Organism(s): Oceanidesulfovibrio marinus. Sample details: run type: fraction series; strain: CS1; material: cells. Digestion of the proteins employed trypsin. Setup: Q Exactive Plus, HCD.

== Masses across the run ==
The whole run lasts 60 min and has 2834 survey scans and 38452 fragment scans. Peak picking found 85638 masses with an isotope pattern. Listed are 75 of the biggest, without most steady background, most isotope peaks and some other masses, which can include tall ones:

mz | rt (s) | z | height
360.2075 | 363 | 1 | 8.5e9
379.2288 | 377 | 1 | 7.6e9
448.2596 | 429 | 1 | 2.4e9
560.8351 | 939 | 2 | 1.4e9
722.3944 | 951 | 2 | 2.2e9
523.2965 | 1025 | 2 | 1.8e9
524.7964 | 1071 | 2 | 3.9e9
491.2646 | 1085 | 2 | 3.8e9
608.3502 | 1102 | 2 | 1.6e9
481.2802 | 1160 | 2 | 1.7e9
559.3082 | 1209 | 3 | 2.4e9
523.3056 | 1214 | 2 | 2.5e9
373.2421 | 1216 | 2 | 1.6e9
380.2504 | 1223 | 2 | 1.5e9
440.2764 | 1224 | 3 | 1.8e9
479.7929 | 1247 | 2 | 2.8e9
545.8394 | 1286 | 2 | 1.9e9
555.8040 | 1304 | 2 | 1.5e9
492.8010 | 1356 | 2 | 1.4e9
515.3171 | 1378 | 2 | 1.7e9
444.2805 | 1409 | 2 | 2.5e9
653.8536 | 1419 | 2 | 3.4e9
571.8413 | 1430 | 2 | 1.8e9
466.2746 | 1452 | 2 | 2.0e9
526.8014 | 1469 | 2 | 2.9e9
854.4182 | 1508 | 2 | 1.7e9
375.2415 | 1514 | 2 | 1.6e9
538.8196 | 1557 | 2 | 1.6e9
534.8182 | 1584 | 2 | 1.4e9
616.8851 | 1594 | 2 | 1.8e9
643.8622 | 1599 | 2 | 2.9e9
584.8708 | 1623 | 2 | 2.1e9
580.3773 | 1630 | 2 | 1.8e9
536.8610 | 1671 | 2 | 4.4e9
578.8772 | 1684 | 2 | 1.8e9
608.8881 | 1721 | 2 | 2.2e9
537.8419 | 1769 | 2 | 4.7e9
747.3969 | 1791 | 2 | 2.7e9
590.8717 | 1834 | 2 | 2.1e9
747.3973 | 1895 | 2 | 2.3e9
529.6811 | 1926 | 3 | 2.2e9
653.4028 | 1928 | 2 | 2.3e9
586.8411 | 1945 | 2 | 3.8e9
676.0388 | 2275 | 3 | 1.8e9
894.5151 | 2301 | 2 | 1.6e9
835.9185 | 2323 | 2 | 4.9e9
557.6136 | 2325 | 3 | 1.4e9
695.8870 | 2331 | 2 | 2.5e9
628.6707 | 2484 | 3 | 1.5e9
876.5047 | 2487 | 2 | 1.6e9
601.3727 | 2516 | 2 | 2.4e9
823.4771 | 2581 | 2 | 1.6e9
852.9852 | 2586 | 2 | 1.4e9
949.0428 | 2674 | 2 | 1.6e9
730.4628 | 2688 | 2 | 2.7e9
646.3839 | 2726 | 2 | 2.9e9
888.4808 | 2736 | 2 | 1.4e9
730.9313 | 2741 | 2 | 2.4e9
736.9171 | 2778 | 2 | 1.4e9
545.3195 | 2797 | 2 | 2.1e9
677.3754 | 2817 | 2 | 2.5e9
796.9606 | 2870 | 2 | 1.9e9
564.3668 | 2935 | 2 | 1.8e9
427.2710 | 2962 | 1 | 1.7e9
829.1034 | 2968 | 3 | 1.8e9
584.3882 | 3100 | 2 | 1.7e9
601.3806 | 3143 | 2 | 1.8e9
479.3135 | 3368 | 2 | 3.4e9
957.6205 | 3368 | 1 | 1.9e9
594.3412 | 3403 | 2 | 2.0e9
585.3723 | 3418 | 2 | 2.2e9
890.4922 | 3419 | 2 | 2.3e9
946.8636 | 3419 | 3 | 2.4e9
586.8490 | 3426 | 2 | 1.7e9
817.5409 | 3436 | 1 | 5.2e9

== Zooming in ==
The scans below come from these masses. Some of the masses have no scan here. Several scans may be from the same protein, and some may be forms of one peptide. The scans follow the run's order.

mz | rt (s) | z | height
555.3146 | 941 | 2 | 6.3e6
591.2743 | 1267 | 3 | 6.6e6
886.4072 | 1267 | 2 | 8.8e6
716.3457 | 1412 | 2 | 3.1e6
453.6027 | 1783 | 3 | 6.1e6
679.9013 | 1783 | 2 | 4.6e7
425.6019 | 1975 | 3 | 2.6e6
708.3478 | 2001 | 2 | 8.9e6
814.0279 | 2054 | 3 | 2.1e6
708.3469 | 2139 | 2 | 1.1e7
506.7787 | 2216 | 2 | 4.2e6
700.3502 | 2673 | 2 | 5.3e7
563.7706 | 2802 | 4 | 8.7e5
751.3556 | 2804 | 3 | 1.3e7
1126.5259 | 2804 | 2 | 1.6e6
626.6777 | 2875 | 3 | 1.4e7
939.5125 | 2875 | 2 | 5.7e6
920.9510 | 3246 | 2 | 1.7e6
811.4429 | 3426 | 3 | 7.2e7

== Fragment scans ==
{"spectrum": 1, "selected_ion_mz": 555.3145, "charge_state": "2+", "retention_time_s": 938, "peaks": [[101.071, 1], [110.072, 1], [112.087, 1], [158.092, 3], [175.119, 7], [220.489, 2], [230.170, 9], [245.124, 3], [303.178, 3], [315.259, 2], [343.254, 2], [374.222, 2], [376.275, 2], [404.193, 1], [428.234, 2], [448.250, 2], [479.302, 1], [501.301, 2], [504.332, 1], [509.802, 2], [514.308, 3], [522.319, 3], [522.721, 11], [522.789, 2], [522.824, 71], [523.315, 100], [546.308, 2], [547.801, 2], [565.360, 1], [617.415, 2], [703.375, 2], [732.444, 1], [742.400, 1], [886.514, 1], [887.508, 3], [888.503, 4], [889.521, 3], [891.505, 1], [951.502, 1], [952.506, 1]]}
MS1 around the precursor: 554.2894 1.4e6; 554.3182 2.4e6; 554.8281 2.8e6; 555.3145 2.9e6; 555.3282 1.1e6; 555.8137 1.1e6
Proposed peptides:
#1 (tmt)-LAM(ox)TSVSR, 90%
Source protein: 4-alpha-glucanotransferase (malQ, A0A6P1ZBY7)
Labelled peaks: 523.315 (parent-CH4SO++), 230.170 (tag ion), 175.119 (y1), 158.092 (y1-NH3), 245.124 (y2-NH3), 546.308 (parent-H2O++), 703.375 (y7-CH4SO), 343.254 (b1), 315.259 (a1), 448.250 (y4), 112.087 (Imm-R-NH3)

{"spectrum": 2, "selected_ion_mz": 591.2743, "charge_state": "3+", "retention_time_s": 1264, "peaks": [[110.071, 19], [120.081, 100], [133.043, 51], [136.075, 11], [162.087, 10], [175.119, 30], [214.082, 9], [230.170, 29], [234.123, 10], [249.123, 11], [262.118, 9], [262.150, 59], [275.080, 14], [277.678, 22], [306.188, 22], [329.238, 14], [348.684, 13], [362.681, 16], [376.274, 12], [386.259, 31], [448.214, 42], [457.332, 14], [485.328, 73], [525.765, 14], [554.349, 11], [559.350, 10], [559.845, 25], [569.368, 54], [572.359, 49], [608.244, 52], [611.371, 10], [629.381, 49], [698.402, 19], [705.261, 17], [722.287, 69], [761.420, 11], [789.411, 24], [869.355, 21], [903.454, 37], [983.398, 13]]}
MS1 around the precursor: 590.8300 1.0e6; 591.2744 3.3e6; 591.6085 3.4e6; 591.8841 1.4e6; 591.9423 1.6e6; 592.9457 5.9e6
Proposed peptides:
#1 (tmt)-VGVSGC(cam)NFNC(cam)GESR, 99%
Source protein: NAD(P)/FAD-dependent oxidoreductase (E8L03_09440, A0ABX6NHQ2)
Labelled peaks: 120.081 (Imm-F), 485.328 (b3), 722.287 (y6), 262.150 (y2), 608.244 (y5), 133.043 (Imm-C(cam)), 629.381 (b5), 572.359 (b4), 448.214 (y4), 903.454 (b7), 386.259 (b2), 175.119 (y1), 230.170 (tag ion), 789.411 (b6), 869.355 (y7), 705.261 (y6-NH3), 275.080 (int C(cam)N), 457.332 (a3), 329.238 (b1), 983.398 (y8), 554.349 (b4-H2O), 761.420 (a6), 611.371 (b5-H2O), 234.123 (int NF-CO), 262.118 (int NF)

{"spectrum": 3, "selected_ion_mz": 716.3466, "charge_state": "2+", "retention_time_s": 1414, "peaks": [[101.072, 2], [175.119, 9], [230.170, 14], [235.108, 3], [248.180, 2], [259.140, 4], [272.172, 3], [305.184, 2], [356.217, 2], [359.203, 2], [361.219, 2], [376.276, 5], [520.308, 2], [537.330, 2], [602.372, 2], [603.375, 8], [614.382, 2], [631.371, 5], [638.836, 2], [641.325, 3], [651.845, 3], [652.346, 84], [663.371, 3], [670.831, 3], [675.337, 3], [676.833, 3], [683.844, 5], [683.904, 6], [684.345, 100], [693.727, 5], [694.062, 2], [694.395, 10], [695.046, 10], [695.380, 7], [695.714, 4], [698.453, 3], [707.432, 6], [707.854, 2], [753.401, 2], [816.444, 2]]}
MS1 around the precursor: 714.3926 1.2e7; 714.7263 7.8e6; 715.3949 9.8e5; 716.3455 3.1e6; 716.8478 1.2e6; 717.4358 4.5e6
Proposed peptides:
#1 (tmt)-GM(ox)GFLEEM(ox)TR, 60%
#2 something else, 40%
Source protein: 4-alpha-glucanotransferase (malQ, A0A6P1ZBY7), if the peptide is right
Labelled peaks: 684.345 (parent-CH4SO++), 230.170 (tag ion), 175.119 (y1), 259.140 (y2-NH3), 359.203 (y3-CH4SO), 816.444 (b6-CH4SO)

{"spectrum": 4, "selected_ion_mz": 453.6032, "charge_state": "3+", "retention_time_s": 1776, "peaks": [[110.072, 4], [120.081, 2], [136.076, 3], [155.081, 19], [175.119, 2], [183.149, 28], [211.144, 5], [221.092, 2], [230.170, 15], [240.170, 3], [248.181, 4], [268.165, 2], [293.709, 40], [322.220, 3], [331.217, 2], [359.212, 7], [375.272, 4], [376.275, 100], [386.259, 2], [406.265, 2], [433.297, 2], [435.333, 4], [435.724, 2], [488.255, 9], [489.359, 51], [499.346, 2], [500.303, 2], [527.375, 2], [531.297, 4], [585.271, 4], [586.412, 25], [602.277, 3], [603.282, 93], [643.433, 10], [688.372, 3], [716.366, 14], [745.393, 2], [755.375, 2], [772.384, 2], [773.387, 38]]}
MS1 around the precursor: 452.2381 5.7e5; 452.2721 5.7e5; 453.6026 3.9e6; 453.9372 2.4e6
Proposed peptides:
#1 (tmt)-EEDLGPIK(tmt), 99%
Source protein: NAD(P)/FAD-dependent oxidoreductase (E8L03_09440, A0ABX6NHQ2)
Labelled peaks: 376.275 (y1), 603.282 (b3), 489.359 (y2), 293.709 (y3++), 773.387 (b5), 183.149 (int PI-CO), 586.412 (y3), 155.081 (int GP), 230.170 (tag ion), 716.366 (b4), 643.433 (y4), 488.255 (b2), 359.212 (b1), 211.144 (int PI), 585.271 (b3-H2O), 688.372 (a4), 322.220 (y4++), 755.375 (b5-H2O), 331.217 (a1), 268.165 (int LGP), 745.393 (a5)

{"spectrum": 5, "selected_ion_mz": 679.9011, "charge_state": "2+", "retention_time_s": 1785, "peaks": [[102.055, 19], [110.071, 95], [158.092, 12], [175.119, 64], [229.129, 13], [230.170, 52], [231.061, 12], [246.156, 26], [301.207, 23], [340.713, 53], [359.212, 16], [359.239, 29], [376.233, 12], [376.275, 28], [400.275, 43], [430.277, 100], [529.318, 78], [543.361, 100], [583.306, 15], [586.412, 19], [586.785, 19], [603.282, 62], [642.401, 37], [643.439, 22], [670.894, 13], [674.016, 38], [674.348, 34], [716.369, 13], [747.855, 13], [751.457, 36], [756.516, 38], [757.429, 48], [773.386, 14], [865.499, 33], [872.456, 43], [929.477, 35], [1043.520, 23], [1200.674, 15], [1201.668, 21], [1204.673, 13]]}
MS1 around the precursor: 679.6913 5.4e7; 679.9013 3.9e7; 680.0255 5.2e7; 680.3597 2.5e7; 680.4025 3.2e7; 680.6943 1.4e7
Same neutral mass as scan 4, at another charge and at about the same time. Recurring here: that scan's b1, b3, b4, b5, y1, y3 and y4.
Proposed peptides:
#1 (tmt)-EEDLGPIK(tmt), 99%
Source protein: NAD(P)/FAD-dependent oxidoreductase (E8L03_09440, A0ABX6NHQ2)
Labelled peaks: 603.282 (b3), 230.170 (tag ion), 756.516 (y5), 376.275 (y1), 643.439 (y4), 102.055 (Imm-E), 586.412 (y3), 359.212 (b1), 773.386 (b5), 670.894 (parent-H2O++), 716.369 (b4)
Another precursor seems to contribute: (tmt)-AVELDDGNENAHLALAR [z=3] - 175.119 (y1), 246.156 (y2), 359.239 (y3), 400.275 (b2), 430.277 (y4), 529.318 (b3), 543.361 (y5), 642.401 (b4), 751.457 (y7), 757.429 (b5), 865.499 (y8), 872.456 (b6), 929.477 (b7), 1043.520 (b8)

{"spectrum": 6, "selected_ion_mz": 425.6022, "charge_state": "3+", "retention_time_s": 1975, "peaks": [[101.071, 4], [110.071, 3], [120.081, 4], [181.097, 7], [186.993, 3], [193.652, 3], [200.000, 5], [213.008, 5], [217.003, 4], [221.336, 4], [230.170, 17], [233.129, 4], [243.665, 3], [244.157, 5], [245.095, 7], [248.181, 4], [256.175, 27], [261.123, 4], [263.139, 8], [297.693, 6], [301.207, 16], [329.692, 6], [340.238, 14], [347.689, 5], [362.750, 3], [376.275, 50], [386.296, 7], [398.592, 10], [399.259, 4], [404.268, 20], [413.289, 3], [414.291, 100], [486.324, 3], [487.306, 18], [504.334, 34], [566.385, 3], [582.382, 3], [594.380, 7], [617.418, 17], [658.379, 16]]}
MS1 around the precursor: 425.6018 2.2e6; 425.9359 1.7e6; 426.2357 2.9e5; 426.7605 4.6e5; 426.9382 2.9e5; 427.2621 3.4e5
Proposed peptides:
#1 (tmt)-AIPM(ox)LQK(tmt), 99%
Source protein: Glycine betaine/L-proline ABC transporter ATP-binding protein (DQK91_00750, A0A6P1ZPP9)
Labelled peaks: 414.291 (b2), 376.275 (y1), 504.334 (y2), 404.268 (parent-CH4SO+++), 487.306 (y2-NH3), 230.170 (tag ion), 617.418 (y3), 658.379 (b4), 301.207 (b1), 386.296 (a2), 245.095 (int PM(ox)), 594.380 (b4-CH4SO), 244.157 (y2-NH3++), 101.071 (Imm-Q), 486.324 (y2-H2O)

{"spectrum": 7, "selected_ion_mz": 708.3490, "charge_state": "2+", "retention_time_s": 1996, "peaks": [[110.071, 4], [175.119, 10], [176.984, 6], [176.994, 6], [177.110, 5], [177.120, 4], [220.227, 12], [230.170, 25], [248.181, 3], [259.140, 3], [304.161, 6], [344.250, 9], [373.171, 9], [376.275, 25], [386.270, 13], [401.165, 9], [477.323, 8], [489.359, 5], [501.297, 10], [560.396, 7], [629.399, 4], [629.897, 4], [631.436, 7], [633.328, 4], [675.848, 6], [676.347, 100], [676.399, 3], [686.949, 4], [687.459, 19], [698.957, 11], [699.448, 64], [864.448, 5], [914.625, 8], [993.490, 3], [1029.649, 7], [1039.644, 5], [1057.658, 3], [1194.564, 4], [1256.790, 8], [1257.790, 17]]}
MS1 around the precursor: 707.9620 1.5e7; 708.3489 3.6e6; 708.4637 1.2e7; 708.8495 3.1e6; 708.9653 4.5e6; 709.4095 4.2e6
Proposed peptides:
#1 (tmt)-GMGFLEEM(ox)TR, 90%
Source protein: 4-alpha-glucanotransferase (malQ, A0A6P1ZBY7)
Labelled peaks: 676.347 (parent-CH4SO++), 230.170 (tag ion), 175.119 (y1), 864.448 (b6), 993.490 (b7), 259.140 (y2-NH3)
Another precursor seems to contribute: (tmt)-RDAVLAALK(tmt) [z=2] - 376.275 (y1), 489.359 (y2), 501.297 (b2), 560.396 (y3), 631.436 (y4), 914.625 (y7), 1029.649 (y8), 1039.644 (b8)

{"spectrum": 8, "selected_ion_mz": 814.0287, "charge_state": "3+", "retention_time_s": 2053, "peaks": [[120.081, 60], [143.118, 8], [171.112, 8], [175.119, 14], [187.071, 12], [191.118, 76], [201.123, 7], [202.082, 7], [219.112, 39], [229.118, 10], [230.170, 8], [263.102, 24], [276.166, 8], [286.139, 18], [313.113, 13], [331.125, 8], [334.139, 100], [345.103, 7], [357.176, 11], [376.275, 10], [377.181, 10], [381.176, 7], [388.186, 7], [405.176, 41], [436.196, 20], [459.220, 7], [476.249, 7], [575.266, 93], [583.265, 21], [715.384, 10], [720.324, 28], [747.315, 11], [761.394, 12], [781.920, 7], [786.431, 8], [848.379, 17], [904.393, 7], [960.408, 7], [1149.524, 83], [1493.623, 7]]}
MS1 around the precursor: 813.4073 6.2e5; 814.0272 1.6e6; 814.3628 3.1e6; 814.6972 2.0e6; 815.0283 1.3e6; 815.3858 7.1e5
Proposed peptides:
#1 AFDAVENSIDNDPGFQHFC(cam)TR, 99%
Source protein: 4-alpha-glucanotransferase (malQ, A0A6P1ZBY7)
Labelled peaks: 334.139 (b3), 575.266 (y9++), 1149.524 (y9), 191.118 (a2), 120.081 (Imm-F), 405.176 (b4), 219.112 (b2), 720.324 (y5), 263.102 (int FD), 583.265 (y4), 436.196 (y3), 286.139 (int DAV), 848.379 (y6), 175.119 (y1), 313.113 (int ENS-H2O), 187.071 (int DA), 747.315 (y12++), 229.118 (int VE), 377.181 (a4), 143.118 (int AV-CO), 276.166 (y2), 171.112 (int AV), 331.125 (int ENS), 1493.623 (y12), 960.408 (y16-NH3++), 904.393 (y15++), 202.082 (int NS), 201.123 (int SI), 345.103 (int DND)

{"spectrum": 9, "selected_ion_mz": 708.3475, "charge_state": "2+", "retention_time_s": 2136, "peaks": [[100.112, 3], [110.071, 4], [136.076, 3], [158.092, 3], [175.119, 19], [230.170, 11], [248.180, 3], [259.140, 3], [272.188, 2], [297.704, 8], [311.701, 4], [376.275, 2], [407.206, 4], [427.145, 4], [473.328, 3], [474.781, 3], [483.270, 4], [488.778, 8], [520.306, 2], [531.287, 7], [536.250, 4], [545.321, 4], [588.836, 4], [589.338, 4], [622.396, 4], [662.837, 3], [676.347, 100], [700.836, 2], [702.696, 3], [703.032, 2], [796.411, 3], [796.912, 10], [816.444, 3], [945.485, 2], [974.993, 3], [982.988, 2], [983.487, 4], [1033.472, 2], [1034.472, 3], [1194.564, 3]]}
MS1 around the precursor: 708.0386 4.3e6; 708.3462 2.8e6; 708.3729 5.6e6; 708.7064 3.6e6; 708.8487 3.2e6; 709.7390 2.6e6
Proposed peptides:
#1 (tmt)-GM(ox)GFLEEMTR, 90%
Source protein: 4-alpha-glucanotransferase (malQ, A0A6P1ZBY7)
Labelled peaks: 676.347 (parent-CH4SO++), 175.119 (y1), 230.170 (tag ion), 407.206 (y3), 536.250 (y4), 259.140 (y2-NH3), 158.092 (y1-NH3), 816.444 (b6-CH4SO), 945.485 (b7-CH4SO)

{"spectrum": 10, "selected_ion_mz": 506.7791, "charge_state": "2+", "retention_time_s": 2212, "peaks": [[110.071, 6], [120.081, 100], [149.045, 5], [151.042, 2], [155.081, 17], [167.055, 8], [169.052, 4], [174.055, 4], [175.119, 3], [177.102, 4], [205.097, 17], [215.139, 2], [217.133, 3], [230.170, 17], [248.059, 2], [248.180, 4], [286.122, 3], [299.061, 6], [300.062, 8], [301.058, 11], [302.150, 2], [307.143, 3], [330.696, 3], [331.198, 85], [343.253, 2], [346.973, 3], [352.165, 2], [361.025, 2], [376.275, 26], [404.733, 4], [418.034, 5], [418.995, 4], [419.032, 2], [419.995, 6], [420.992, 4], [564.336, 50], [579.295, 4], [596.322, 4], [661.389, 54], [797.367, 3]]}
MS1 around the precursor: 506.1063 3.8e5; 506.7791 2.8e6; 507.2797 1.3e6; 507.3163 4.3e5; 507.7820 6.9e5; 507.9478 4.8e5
Proposed peptides:
#1 FGFPGMK(tmt), 85%
#2 something else, 15%
Source protein: 4-alpha-glucanotransferase (malQ, A0A6P1ZBY7)
Labelled peaks: 120.081 (Imm-F), 331.198 (y4++), 661.389 (y4), 564.336 (y3), 376.275 (y1), 155.081 (int PG), 205.097 (b2), 230.170 (tag ion), 177.102 (a2), 404.733 (y5++), 286.122 (int PGM), 352.165 (b3), 302.150 (int GFP)

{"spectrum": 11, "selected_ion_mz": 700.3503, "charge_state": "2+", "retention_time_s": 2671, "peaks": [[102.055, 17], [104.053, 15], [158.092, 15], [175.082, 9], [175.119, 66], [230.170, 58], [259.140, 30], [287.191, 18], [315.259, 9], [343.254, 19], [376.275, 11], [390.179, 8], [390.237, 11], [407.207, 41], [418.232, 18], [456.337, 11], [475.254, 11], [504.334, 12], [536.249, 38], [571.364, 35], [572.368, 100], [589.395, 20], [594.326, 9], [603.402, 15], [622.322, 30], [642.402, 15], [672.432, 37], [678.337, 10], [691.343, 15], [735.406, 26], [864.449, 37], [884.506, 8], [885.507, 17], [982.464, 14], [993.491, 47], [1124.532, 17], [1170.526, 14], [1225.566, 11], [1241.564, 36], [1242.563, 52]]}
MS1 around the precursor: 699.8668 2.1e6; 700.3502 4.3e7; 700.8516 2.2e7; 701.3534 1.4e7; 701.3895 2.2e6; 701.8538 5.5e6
Relative to scan 9, the neutral mass is about 15.99 Da lighter. The peaks in common include that scan's y1, y3 and y4.
Proposed peptides:
#1 (tmt)-GMGFLEEMTR, 99%
Source protein: 4-alpha-glucanotransferase (malQ, A0A6P1ZBY7)
Labelled peaks: 175.119 (y1), 230.170 (tag ion), 993.491 (b7), 407.207 (y3), 536.249 (y4), 864.449 (b6), 259.140 (y2-NH3), 622.322 (b4), 735.406 (b5), 287.191 (b1), 418.232 (b2), 102.055 (Imm-E), 1124.532 (b8), 691.343 (parent-H2O++), 104.053 (Imm-M), 158.092 (y1-NH3), 982.464 (y8), 390.237 (a2), 475.254 (b3), 594.326 (a4), 390.179 (y3-NH3)

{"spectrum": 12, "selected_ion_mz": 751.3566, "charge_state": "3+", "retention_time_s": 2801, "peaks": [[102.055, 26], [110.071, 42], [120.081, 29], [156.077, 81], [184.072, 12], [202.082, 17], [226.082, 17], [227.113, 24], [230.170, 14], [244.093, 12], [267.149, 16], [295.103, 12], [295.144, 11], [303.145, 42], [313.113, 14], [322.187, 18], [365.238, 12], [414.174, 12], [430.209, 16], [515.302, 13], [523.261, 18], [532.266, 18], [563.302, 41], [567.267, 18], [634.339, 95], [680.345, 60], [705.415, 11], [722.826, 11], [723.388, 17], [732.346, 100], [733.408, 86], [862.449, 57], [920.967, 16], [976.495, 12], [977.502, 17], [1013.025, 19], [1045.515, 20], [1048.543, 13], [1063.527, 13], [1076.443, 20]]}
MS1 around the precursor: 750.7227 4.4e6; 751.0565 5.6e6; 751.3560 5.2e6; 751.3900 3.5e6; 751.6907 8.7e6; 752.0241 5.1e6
Proposed peptides:
#1 (tmt)-AFDAVENSIDNDPGFQHF, 99%
Source protein: 4-alpha-glucanotransferase (malQ, A0A6P1ZBY7)
Labelled peaks: 732.346 (y6), 634.339 (b4), 733.408 (b5), 862.449 (b6), 303.145 (y2), 110.071 (Imm-H), 563.302 (b3), 120.081 (Imm-F), 102.055 (Imm-E), 1045.515 (b8-H2O), 1076.443 (y9), 567.267 (int PGFQH), 226.082 (int EN-H2O), 202.082 (int NS), 430.209 (int PGFQ), 230.170 (tag ion), 1063.527 (b8), 184.072 (int NS-H2O), 244.093 (int EN), 976.495 (b7), 414.174 (y3-NH3), 705.415 (a5)

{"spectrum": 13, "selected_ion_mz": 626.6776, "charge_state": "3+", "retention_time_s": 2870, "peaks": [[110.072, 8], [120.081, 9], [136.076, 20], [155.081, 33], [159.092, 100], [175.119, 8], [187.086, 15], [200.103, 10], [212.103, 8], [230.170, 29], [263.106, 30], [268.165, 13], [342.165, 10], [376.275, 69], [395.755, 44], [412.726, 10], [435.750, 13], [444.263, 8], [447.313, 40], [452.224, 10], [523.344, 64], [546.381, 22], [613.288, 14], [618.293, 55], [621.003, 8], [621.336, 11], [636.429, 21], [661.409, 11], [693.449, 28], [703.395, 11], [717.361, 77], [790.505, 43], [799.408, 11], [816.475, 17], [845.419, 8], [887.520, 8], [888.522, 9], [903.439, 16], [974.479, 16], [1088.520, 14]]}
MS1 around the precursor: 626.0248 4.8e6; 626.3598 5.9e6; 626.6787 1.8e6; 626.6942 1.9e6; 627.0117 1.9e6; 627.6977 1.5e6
Proposed peptides:
#1 (tmt)-DSADVWANPGLFK(tmt), 99%
Source protein: 4-alpha-glucanotransferase (malQ, A0A6P1ZBY7)
Labelled peaks: 159.092 (Imm-W), 717.361 (b5), 376.275 (y1), 523.344 (y2), 618.293 (b4), 395.755 (y5++), 790.505 (y5), 155.081 (int PG), 230.170 (tag ion), 693.449 (y4), 636.429 (y3), 903.439 (b6), 974.479 (b7), 1088.520 (b8), 268.165 (int PGL), 621.336 (parent-NH3+++ isotope), 120.081 (Imm-F), 444.263 (y6-NH3++), 621.003 (parent-NH3+++), 887.520 (y6-NH3), 212.103 (int NP)

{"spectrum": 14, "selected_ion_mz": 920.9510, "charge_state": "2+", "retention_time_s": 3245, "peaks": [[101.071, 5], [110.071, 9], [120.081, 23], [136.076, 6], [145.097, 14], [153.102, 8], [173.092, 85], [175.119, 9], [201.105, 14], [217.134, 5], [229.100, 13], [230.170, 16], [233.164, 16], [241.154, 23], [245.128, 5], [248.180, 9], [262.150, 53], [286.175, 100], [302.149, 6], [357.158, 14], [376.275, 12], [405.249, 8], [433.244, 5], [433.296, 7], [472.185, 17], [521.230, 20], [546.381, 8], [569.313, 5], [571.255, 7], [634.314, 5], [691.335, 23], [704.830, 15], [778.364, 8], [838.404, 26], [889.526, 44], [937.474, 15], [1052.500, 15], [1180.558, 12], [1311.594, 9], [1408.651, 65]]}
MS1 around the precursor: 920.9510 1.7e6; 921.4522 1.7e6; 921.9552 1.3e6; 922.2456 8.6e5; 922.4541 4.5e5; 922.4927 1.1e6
Proposed peptides:
#1 TALFPMQDVFGLGSDSR, 99%
Source protein: 4-alpha-glucanotransferase (malQ, A0A6P1ZBY7)
Labelled peaks: 286.175 (b3), 173.092 (b2), 1408.651 (y13), 262.150 (y2), 838.404 (y8), 691.335 (y7), 120.081 (Imm-F), 521.230 (y5), 472.185 (int PMQD), 937.474 (y9), 704.830 (y13++), 1052.500 (y10), 145.097 (a2), 201.105 (int PM-CO), 357.158 (int PMQ), 229.100 (int PM), 1180.558 (y11), 1311.594 (y12), 175.119 (y1), 778.364 (y14++), 405.249 (a4), 571.255 (int PMQDV), 101.071 (Imm-Q), 217.134 (int FP-CO), 245.128 (int FP), 634.314 (y6), 433.244 (b4)

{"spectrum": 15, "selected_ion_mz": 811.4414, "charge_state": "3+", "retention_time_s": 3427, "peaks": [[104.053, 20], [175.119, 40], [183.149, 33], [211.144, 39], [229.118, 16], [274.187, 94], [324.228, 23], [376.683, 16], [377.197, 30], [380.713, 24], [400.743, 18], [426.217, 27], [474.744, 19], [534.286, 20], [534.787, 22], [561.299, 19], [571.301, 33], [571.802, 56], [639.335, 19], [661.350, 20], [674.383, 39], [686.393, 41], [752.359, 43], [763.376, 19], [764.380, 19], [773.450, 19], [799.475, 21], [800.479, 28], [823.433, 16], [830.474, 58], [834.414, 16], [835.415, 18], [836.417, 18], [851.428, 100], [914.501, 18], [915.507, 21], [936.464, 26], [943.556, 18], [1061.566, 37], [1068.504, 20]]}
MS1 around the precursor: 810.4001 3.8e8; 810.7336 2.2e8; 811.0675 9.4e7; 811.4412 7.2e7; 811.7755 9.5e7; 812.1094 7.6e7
Proposed peptides:
#1 (tmt)-TFNC(cam)VPIIAEDLGVITADVR, 99%
Source protein: 4-alpha-glucanotransferase (malQ, A0A6P1ZBY7)
Labelled peaks: 851.428 (b5), 274.187 (y2), 830.474 (y8), 752.359 (b4), 175.119 (y1), 674.383 (y6), 211.144 (int PI), 1061.566 (b7), 183.149 (int PI-CO), 324.228 (int PII), 639.335 (int PIIAED), 561.299 (y5), 773.450 (y7), 943.556 (y9), 823.433 (a5), 229.118 (int DL)

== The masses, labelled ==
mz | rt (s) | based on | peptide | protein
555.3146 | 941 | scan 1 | (tmt)-LAM(ox)TSVSR | malQ
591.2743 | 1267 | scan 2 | (tmt)-VGVSGC(cam)NFNC(cam)GESR | NAD(P)/FAD-dependent oxidoreductase (A0ABX6NHQ2)
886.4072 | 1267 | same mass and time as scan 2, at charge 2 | (tmt)-VGVSGC(cam)NFNC(cam)GESR | NAD(P)/FAD-dependent oxidoreductase (A0ABX6NHQ2)
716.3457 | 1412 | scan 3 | (tmt)-GM(ox)GFLEEM(ox)TR (uncertain) | malQ, if the peptide is right
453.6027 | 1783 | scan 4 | (tmt)-EEDLGPIK(tmt) | NAD(P)/FAD-dependent oxidoreductase (A0ABX6NHQ2)
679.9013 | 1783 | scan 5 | (tmt)-EEDLGPIK(tmt) | NAD(P)/FAD-dependent oxidoreductase (A0ABX6NHQ2)
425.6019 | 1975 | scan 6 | (tmt)-AIPM(ox)LQK(tmt) | Glycine betaine/L-proline ABC transporter ATP-binding protein (A0A6P1ZPP9)
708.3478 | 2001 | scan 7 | (tmt)-GMGFLEEM(ox)TR | malQ
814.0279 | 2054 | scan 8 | AFDAVENSIDNDPGFQHFC(cam)TR | malQ
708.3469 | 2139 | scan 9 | (tmt)-GM(ox)GFLEEMTR | malQ
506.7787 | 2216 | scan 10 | FGFPGMK(tmt) | malQ
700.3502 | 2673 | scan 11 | (tmt)-GMGFLEEMTR | malQ
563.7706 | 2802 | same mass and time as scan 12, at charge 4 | (tmt)-AFDAVENSIDNDPGFQHF | malQ
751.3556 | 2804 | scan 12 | (tmt)-AFDAVENSIDNDPGFQHF | malQ
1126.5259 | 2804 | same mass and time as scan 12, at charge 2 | (tmt)-AFDAVENSIDNDPGFQHF | malQ
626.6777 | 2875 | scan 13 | (tmt)-DSADVWANPGLFK(tmt) | malQ
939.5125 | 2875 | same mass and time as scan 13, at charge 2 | (tmt)-DSADVWANPGLFK(tmt) | malQ
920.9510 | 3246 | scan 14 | TALFPMQDVFGLGSDSR | malQ
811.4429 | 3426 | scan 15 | (tmt)-TFNC(cam)VPIIAEDLGVITADVR | malQ

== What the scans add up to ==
- Scans 1, 7, 8, 9, 10, 11, 12, 13, 14 and 15: 8 peptides of 4-alpha-glucanotransferase (malQ, A0A6P1ZBY7). These scans cover residues 116-136, 224-236, 334-353, 359-365, 437-461 and 490-499 of its 504 residues. Scan 3 may belong here too.
- Scans 2, 4 and 5: 2 peptides of NAD(P)/FAD-dependent oxidoreductase (E8L03_09440, A0ABX6NHQ2). These scans cover residues 63-70 and 122-135 of its 218 residues.